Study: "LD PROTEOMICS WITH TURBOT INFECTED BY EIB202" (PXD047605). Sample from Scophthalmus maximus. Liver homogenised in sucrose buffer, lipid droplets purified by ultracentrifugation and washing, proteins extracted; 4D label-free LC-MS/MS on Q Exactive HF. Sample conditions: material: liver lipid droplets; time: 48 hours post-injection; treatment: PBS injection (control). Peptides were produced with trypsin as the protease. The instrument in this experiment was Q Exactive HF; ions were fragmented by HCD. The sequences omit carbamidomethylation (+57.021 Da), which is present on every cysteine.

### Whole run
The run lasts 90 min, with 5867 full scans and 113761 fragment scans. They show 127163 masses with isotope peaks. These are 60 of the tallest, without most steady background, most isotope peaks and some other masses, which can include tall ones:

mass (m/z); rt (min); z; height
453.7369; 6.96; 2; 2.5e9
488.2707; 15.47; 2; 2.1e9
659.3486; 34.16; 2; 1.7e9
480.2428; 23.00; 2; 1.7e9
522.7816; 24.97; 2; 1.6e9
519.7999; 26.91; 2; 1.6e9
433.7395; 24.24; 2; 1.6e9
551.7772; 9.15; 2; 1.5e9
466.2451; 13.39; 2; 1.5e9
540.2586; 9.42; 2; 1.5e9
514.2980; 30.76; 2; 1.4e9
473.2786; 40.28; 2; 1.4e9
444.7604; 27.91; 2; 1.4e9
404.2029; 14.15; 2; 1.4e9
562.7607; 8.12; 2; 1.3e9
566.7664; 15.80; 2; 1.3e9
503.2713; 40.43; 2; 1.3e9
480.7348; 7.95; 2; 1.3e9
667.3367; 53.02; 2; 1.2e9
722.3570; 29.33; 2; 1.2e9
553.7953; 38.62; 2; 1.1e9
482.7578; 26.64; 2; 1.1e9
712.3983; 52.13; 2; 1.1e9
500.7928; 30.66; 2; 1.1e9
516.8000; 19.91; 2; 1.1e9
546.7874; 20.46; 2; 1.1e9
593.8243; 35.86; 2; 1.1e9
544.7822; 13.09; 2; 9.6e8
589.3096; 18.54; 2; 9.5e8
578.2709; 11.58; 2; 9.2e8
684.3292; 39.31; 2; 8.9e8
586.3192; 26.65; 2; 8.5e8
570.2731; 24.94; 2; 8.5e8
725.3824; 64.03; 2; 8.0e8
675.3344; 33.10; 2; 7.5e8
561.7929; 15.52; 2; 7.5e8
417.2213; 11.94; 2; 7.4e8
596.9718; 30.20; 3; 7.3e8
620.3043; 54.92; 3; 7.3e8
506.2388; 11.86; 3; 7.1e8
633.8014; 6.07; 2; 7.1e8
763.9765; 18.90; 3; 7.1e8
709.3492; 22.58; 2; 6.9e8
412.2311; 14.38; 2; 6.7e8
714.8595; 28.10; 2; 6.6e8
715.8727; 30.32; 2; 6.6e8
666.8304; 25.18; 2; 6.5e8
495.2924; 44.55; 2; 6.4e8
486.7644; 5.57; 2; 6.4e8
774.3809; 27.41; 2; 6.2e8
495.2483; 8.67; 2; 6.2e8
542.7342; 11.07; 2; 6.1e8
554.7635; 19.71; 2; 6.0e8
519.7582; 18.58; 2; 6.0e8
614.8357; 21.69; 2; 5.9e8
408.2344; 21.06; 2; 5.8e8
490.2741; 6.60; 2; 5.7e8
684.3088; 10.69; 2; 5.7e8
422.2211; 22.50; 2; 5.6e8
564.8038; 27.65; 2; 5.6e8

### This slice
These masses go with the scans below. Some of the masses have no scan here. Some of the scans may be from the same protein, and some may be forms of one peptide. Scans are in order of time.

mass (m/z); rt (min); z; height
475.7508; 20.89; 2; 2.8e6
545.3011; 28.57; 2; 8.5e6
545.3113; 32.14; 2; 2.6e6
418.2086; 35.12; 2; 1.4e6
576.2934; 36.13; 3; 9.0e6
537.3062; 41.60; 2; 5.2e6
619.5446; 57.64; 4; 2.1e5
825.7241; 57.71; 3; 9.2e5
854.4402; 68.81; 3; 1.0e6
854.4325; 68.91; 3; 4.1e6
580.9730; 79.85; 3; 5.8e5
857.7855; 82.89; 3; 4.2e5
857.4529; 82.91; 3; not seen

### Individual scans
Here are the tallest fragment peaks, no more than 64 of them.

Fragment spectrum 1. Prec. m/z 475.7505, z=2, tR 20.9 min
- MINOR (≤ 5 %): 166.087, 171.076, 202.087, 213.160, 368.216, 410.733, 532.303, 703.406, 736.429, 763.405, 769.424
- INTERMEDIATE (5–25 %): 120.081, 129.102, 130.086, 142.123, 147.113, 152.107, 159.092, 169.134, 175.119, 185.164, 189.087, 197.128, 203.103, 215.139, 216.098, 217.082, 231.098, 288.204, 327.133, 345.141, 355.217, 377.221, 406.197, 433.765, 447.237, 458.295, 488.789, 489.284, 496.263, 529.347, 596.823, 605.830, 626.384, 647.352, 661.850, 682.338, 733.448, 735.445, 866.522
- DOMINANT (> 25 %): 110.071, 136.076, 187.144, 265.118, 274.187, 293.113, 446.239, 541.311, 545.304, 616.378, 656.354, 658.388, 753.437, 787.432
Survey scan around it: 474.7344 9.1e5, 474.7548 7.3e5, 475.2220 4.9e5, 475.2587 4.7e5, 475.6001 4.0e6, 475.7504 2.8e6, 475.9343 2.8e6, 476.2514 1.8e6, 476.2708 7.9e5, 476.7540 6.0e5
Identified fragments: imm. Y at 136.076, y1 at 175.119, int. IV-CO at 185.164, int. IV at 213.160, a2 at 265.118, y2 at 274.187, b2 at 293.113, b3 at 406.197, y4 at 446.239, y5 at 545.304, y6 at 658.388, y7-H2O at 769.424, y7 at 787.432
Possible peptides:
  YEIVGDVR, probability 99%
From: Alanine--glyoxylate aminotransferase 2, mitochondrial (SMAX5B_013905, A0A2U9CFX3)

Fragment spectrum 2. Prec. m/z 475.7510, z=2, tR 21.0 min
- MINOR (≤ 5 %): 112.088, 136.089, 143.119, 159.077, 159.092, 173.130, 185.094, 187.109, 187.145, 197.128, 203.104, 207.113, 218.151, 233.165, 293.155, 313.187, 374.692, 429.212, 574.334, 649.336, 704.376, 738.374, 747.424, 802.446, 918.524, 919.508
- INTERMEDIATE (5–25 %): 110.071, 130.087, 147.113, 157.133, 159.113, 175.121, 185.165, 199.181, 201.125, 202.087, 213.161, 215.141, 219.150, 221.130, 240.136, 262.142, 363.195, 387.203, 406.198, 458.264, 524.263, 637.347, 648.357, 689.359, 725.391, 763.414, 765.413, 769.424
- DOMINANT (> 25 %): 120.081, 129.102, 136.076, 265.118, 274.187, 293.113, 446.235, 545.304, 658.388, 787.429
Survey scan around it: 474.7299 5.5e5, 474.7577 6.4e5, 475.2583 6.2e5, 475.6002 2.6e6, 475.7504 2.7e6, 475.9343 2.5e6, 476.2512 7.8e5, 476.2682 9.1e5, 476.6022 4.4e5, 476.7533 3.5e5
Same precursor as scan 1 and at about the same time. Shared peaks include scan 1's b2, b3, y1, y2, y4, y5, y6 and y7.
Identified fragments: imm. R-NH3 at 112.088, imm. Y at 136.076, y1 at 175.121, int. IV-CO at 185.165, int. IV at 213.161, a2 at 265.118, y2 at 274.187, b2 at 293.113, b3 at 406.198, y4-NH3 at 429.212, y4 at 446.235, y5 at 545.304, y6 at 658.388, y7-H2O at 769.424, y7 at 787.429
Possible peptides:
  YEIVGDVR, probability 99%
From: Alanine--glyoxylate aminotransferase 2, mitochondrial (SMAX5B_013905, A0A2U9CFX3)

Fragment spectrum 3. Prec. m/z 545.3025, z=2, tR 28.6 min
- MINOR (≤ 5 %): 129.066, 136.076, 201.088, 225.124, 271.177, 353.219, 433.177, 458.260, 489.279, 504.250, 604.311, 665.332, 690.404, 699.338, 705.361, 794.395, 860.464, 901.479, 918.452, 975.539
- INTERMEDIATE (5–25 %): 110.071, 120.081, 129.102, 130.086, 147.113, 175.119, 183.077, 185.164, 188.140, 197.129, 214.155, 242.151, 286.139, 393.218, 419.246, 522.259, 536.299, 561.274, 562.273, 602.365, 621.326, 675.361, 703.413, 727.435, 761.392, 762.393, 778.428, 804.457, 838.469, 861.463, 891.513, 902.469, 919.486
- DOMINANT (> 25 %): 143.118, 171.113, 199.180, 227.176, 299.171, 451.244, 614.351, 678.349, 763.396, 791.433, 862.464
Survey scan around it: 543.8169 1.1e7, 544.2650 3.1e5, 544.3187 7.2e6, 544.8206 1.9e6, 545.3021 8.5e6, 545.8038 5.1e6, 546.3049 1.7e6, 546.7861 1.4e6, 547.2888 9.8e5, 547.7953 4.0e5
Identified fragments: y1-H2O at 129.102, y1-NH3 at 130.086, a2 at 143.118, y1 at 147.113, b2 at 171.113, int. LQ-CO at 214.155, int. LQ at 242.151, a3 at 271.177, int. GVE at 286.139, b3 at 299.171, y3 at 393.218, int. GVEM(ox) at 433.177, y8-H2O^2 at 451.244, y4-CH4SO at 458.260, y4-H2O at 504.250, y4 at 522.259, precursor-H2O^2 at 536.299, y6-CH4SO at 614.351, y5 at 621.326, y6 at 678.349, y7-CH4SO at 727.435, y7 at 791.433, y8-H2O at 901.479, y8-NH3 at 902.469, y8 at 919.486
Possible peptides:
  GLQIGVEM(ox)VK, probability 99%
From: Alanine--glyoxylate aminotransferase 2, mitochondrial (SMAX5B_013905, A0A2U9CFX3)

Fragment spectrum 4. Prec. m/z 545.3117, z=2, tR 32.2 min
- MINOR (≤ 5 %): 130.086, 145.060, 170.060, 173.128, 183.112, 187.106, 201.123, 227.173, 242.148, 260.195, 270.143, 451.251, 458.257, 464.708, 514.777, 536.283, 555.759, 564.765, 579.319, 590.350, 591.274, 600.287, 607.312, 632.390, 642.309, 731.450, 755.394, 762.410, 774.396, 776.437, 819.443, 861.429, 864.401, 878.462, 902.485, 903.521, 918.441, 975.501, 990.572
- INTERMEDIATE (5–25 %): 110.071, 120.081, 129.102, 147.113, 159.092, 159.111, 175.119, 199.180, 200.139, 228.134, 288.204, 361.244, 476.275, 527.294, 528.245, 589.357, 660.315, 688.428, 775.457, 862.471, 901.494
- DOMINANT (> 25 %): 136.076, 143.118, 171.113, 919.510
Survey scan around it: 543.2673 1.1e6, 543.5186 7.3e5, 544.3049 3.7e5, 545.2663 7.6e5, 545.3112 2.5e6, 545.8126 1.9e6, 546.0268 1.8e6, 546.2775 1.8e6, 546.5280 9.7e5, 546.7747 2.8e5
Identified fragments: y1-H2O at 129.102, y1-NH3 at 130.086, a2 at 143.118, int. GS at 145.060, y1 at 147.113, b2 at 171.113, int. SV at 187.106, a3 at 200.139, b3 at 228.134, y2 at 260.195, y3 at 361.244, y9-H2O^2 at 451.251, y4-H2O at 458.257, y4 at 476.275, y5 at 589.357, y6 at 688.428, y7 at 775.457, y9-H2O at 901.494, y9-NH3 at 902.485, y9 at 919.510
Possible peptides:
  AVGSSVLDTIK, probability 99%
From: Alanine--glyoxylate aminotransferase 2, mitochondrial (SMAX5B_013905, A0A2U9CFX3)

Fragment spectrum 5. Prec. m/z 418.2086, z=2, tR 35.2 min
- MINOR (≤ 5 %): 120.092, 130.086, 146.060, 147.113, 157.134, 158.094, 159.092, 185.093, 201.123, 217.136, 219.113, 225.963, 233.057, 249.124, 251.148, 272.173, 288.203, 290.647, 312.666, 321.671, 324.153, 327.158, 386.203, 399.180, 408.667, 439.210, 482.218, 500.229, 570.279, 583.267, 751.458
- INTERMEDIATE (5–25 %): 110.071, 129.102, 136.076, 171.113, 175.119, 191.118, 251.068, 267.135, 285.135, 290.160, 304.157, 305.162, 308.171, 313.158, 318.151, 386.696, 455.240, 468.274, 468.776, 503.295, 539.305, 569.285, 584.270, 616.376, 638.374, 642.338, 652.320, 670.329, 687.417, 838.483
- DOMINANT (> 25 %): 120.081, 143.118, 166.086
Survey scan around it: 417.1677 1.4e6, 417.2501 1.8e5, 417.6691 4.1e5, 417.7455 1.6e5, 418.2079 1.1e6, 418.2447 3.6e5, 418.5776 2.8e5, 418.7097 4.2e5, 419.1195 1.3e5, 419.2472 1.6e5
Identified fragments: imm. H at 110.071, imm. F at 120.081, a2 at 143.118, y1 at 166.086, b2 at 171.113, y2-H2O at 249.124, int. IH at 251.148, y2 at 267.135, int. HF at 285.135, b3-H2O at 290.160, b3 at 308.171, y5-H2O^2 at 324.153, b6-NH3^2 at 327.158, int. HFN at 399.180, b4 at 455.240, b5 at 569.285, a6 at 642.338, b6-H2O at 652.320, b6 at 670.329
Possible peptides:
  GIHFNTF, probability 95%
From: Alanine--glyoxylate aminotransferase 2, mitochondrial (SMAX5B_013905, A0A2U9CFX3)

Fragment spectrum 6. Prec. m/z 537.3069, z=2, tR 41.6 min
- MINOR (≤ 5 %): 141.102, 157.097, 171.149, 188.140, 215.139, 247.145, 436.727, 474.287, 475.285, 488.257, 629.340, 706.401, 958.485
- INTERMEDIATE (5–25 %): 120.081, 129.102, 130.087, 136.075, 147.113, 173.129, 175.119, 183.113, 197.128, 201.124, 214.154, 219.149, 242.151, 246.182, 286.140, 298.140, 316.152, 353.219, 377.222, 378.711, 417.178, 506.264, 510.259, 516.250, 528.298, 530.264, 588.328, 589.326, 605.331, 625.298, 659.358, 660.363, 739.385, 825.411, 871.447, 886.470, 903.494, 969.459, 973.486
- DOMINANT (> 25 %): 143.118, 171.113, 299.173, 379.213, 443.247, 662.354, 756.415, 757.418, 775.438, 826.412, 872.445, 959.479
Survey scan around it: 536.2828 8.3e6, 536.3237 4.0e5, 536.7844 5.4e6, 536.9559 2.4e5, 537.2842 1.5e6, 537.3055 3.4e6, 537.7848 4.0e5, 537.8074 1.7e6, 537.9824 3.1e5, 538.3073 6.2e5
Against scan 3, the neutral mass is about 15.99 Da lighter. The peaks in common include that scan's b2, b3 and y1. Shifted by that mass: scan 3's y3 to 377.222, y4 to 506.264, y5 to 605.331, y6 to 662.354, y7 to 775.438.
Identified fragments: y1-H2O at 129.102, y1-NH3 at 130.087, a2 at 143.118, y1 at 147.113, int. GV at 157.097, b2 at 171.113, int. LQ-CO at 214.154, int. LQ at 242.151, y2 at 246.182, int. GVE at 286.140, b3 at 299.173, y3 at 377.222, y7-H2O^2 at 379.213, int. GVEM at 417.178, y8-H2O^2 at 443.247, y4-H2O at 488.257, y4 at 506.264, precursor-H2O^2 at 528.298, y5 at 605.331, y6 at 662.354, y7 at 775.438, y8-NH3 at 886.470, y8 at 903.494
Possible peptides:
  GLQIGVEMVK, probability 99%
From: Alanine--glyoxylate aminotransferase 2, mitochondrial (SMAX5B_013905, A0A2U9CFX3)
Another precursor seems to contribute: LSDPANWLR/2 at m/z 536.28, with y1 at 175.119, b2 at 201.124, b3 at 316.152, y4 at 588.328, y5 at 659.358, y6 at 756.415, y7 at 871.447

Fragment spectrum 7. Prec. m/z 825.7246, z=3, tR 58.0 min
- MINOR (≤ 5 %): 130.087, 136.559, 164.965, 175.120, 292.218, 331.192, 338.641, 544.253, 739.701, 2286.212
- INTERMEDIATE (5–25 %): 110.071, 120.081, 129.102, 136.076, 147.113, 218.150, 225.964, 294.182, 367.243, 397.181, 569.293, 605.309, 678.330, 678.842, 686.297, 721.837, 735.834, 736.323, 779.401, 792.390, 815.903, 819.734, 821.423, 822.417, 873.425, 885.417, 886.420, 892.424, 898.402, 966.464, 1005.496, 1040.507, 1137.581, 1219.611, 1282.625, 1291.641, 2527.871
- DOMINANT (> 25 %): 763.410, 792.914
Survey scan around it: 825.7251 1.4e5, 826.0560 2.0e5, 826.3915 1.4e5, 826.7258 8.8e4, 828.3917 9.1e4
Identified fragments: imm. H at 110.071, imm. F at 120.081, y1-H2O at 129.102, y1-NH3 at 130.087, y1 at 147.113, y2 at 218.150, b4 at 397.181, b5 at 544.253, y12^2 at 678.842, b12^2 at 686.297, b13^2 at 735.834, precursor-H2O^3 at 819.734, y16^2 at 873.425, y8 at 892.424, b16^2 at 898.402, y17^2 at 966.464, y9 at 1005.496, y11 at 1219.611
Possible peptides:
  TGTHFWGFQGHDVIPDMVTMAK, probability 99%
From: Alanine--glyoxylate aminotransferase 2, mitochondrial (SMAX5B_013905, A0A2U9CFX3)

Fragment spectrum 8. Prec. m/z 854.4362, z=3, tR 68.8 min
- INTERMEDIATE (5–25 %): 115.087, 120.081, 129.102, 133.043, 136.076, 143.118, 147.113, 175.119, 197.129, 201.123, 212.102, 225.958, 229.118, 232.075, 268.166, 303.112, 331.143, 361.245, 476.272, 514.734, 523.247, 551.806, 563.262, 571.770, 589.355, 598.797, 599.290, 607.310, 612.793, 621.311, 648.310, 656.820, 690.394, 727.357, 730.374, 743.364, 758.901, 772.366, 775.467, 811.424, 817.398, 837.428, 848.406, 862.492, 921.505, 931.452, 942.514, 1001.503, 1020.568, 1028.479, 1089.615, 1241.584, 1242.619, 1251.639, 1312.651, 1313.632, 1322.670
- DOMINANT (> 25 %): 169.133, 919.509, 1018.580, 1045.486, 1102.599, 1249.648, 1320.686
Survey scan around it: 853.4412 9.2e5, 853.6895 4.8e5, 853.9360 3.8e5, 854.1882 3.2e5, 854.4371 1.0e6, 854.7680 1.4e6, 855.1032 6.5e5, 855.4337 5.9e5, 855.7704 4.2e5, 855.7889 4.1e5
Compared with scan 4, this peptide measures about 1471.68 Da heavier. Recurring here: scan 4's y1, y3, y4, y5, y7 and y9.
Identified fragments: imm. F at 120.081, y1-H2O at 129.102, imm. C(cam) at 133.043, a2 at 143.118, y1 at 147.113, int. PV-CO at 169.133, int. PV at 197.129, int. LD-CO at 201.123, int. NP at 212.102, int. LD at 229.118, int. AC at 232.075, int. PVA at 268.166, int. ACA at 303.112, int. VAC at 331.143, y3 at 361.245, y4 at 476.272, b10-NH3^2 at 514.734, b10^2 at 523.247, b11-NH3^2 at 563.262, b11^2 at 571.770, y5 at 589.355, b12-NH3^2 at 612.793, b12^2 at 621.311, b13-NH3^2 at 648.310, b13^2 at 656.820, y15^2 at 758.901, b15^2 at 772.366, y7 at 775.467, b7 at 817.398, y8 at 862.492, y9 at 919.509, b9 at 931.452, y10 at 1018.580, b10 at 1045.486, y11 at 1089.615, y12 at 1249.648, b13 at 1312.651, y13 at 1320.686
Possible peptides:
  GIHFNTFGGNPVACAVGSSVLDTIK, probability 99%
From: Alanine--glyoxylate aminotransferase 2, mitochondrial (SMAX5B_013905, A0A2U9CFX3)

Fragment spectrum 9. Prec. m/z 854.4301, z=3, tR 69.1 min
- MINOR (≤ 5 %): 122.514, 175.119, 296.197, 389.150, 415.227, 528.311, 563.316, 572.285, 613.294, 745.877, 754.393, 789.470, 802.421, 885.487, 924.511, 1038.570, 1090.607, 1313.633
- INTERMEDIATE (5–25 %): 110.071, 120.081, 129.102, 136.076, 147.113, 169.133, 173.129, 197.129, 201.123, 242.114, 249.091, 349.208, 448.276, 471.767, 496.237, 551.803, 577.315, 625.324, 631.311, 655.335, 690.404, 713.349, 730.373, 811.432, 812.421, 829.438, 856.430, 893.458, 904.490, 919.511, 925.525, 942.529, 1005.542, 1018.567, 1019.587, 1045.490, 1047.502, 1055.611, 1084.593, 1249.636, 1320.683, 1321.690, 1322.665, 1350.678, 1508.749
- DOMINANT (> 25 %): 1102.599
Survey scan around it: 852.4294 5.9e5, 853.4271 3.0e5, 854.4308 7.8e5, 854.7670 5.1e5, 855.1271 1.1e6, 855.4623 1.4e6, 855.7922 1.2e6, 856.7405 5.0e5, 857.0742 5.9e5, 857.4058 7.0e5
The same precursor as scan 8 and at about the same time. Recurring here: that scan's b10, y1, y9, y10, y12 and y13.
Identified fragments: imm. H at 110.071, imm. F at 120.081, y1-H2O at 129.102, y1 at 147.113, y12^2 at 625.324, y9 at 919.511, y10 at 1018.567, b10 at 1045.490, y12 at 1249.636, y13 at 1320.683, y13 13C at 1321.690
Possible peptides:
  GIHFNTFGGNPVACAVGSSVLDTIK, probability 90%
From: Alanine--glyoxylate aminotransferase 2, mitochondrial (SMAX5B_013905, A0A2U9CFX3)

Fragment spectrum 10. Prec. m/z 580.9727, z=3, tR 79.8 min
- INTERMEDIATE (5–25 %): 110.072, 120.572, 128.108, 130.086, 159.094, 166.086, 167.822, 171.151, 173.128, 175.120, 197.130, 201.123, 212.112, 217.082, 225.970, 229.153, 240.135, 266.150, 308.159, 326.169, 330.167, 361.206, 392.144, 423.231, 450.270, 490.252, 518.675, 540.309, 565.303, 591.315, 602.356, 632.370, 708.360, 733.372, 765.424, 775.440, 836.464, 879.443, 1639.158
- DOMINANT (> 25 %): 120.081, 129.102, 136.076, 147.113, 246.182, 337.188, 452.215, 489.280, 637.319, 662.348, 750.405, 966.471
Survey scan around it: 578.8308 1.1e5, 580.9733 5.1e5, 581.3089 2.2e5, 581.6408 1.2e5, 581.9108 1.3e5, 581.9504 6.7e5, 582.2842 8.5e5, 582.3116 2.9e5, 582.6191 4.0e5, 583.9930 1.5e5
Identified fragments: imm. F at 120.081, y1-H2O at 129.102, y1-NH3 at 130.086, y1 at 147.113, int. IS-CO at 173.128, int. IS at 201.123, int. SE at 217.082, y2-NH3 at 229.153, int. PAA at 240.135, y2 at 246.182, int. PPA at 266.150, b3-H2O at 308.159, b3 at 326.169, int. ISE at 330.167, int. PPAA at 337.188, y3 at 361.206, int. FED at 392.144, b4 at 423.231, int. PPAAI at 450.270, y4 at 490.252, b6 at 591.315, y5 at 637.319, b7 at 662.348, y13^2 at 708.360, y6-NH3 at 733.372, y6 at 750.405, b8 at 775.440, y7 at 879.443, y8 at 966.471
Possible peptides:
  DPLPPAAISEIFEDVK, probability 99%
From: Alanine--glyoxylate aminotransferase 2, mitochondrial (SMAX5B_013905, A0A2U9CFX3)

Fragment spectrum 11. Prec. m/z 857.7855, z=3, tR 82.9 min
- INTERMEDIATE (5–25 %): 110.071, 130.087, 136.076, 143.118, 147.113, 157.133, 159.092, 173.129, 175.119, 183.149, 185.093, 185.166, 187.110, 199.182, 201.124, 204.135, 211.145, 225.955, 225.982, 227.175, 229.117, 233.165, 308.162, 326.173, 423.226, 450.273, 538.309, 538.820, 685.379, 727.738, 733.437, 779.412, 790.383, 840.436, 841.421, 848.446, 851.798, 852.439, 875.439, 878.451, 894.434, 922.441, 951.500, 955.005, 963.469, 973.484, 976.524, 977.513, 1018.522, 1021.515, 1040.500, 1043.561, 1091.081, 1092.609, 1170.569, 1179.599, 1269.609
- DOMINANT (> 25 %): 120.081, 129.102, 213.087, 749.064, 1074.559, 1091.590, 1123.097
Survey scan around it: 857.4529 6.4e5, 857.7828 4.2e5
Identified fragments: imm. F at 120.081, y1-H2O at 129.102, y1-NH3 at 130.087, y1 at 147.113, a2 at 185.093, y2-NH3 at 187.110, y2 at 204.135, b2 at 213.087, b3-H2O at 308.162, b3 at 326.173, b4 at 423.226, int. PPAAI at 450.273, y10^2 at 538.309, y7 at 733.437, y21^3 at 749.064, y8 at 848.446, y17^2 at 955.005, y20^2 at 1074.559, y21^2 at 1123.097
Possible peptides:
  DPLPPAAISEIFEDVKDM(ox)GVLIGK selected as M+1, probability 90%
From: Alanine--glyoxylate aminotransferase 2, mitochondrial (SMAX5B_013905, A0A2U9CFX3)

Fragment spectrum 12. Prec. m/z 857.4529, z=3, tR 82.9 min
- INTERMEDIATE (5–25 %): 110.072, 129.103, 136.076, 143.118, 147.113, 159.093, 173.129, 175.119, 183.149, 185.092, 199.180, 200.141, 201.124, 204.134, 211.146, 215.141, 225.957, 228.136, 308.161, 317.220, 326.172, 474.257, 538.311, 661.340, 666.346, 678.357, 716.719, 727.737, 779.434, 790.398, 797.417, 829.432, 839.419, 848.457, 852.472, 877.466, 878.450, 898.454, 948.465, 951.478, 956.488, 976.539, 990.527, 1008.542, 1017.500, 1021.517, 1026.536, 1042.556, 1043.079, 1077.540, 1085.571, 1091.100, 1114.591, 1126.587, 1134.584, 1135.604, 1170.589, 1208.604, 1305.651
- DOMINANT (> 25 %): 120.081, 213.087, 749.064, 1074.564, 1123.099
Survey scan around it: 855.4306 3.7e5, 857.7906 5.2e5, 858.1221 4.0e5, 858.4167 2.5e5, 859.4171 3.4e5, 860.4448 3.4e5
Against scan 10, this peptide measures about 829.44 Da heavier. Recurring here: that scan's b3 and y1. Shifted by that mass, divided by the ion's charge: scan 10's y13^2 to 1123.099 (y21^2 here).
Identified fragments: imm. F at 120.081, y1-H2O at 129.103, y1 at 147.113, a2 at 185.092, y2 at 204.134, b2 at 213.087, b3-H2O at 308.161, y3 at 317.220, b3 at 326.172, y10^2 at 538.311, y21^3 at 749.064, y8 at 848.457, y16^2 at 898.454, y9 at 976.539, y18^2 at 990.527, y20^2 at 1074.564, y21-CH4SO^2 at 1091.100, y21-NH3^2 at 1114.591, y21^2 at 1123.099
Possible peptides:
  DPLPPAAISEIFEDVKDM(ox)GVLIGK, probability 90%
From: Alanine--glyoxylate aminotransferase 2, mitochondrial (SMAX5B_013905, A0A2U9CFX3)

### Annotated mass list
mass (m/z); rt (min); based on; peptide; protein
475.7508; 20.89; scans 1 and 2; YEIVGDVR; Alanine--glyoxylate aminotransferase 2, mitochondrial (A0A2U9CFX3)
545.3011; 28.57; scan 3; GLQIGVEM(ox)VK; Alanine--glyoxylate aminotransferase 2, mitochondrial (A0A2U9CFX3)
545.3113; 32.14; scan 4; AVGSSVLDTIK; Alanine--glyoxylate aminotransferase 2, mitochondrial (A0A2U9CFX3)
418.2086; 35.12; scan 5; GIHFNTF; Alanine--glyoxylate aminotransferase 2, mitochondrial (A0A2U9CFX3)
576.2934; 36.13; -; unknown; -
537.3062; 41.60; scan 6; GLQIGVEMVK; Alanine--glyoxylate aminotransferase 2, mitochondrial (A0A2U9CFX3)
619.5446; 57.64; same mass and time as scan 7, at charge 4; TGTHFWGFQGHDVIPDMVTMAK; Alanine--glyoxylate aminotransferase 2, mitochondrial (A0A2U9CFX3)
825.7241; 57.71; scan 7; TGTHFWGFQGHDVIPDMVTMAK; Alanine--glyoxylate aminotransferase 2, mitochondrial (A0A2U9CFX3)
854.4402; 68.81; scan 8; GIHFNTFGGNPVACAVGSSVLDTIK; Alanine--glyoxylate aminotransferase 2, mitochondrial (A0A2U9CFX3)
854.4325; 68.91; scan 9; GIHFNTFGGNPVACAVGSSVLDTIK; Alanine--glyoxylate aminotransferase 2, mitochondrial (A0A2U9CFX3)
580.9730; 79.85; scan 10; DPLPPAAISEIFEDVK; Alanine--glyoxylate aminotransferase 2, mitochondrial (A0A2U9CFX3)
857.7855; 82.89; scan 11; DPLPPAAISEIFEDVKDM(ox)GVLIGK selected as M+1; Alanine--glyoxylate aminotransferase 2, mitochondrial (A0A2U9CFX3)
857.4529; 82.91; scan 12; DPLPPAAISEIFEDVKDM(ox)GVLIGK; Alanine--glyoxylate aminotransferase 2, mitochondrial (A0A2U9CFX3)

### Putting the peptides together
- Scans 1, 2, 3, 4, 5, 6, 7, 8, 9, 10, 11 and 12: 8 peptides of Alanine--glyoxylate aminotransferase 2, mitochondrial (SMAX5B_013905, A0A2U9CFX3). These scans cover residues 331-352, 376-400, 426-433, 436-445 and 451-474 of its 513 residues.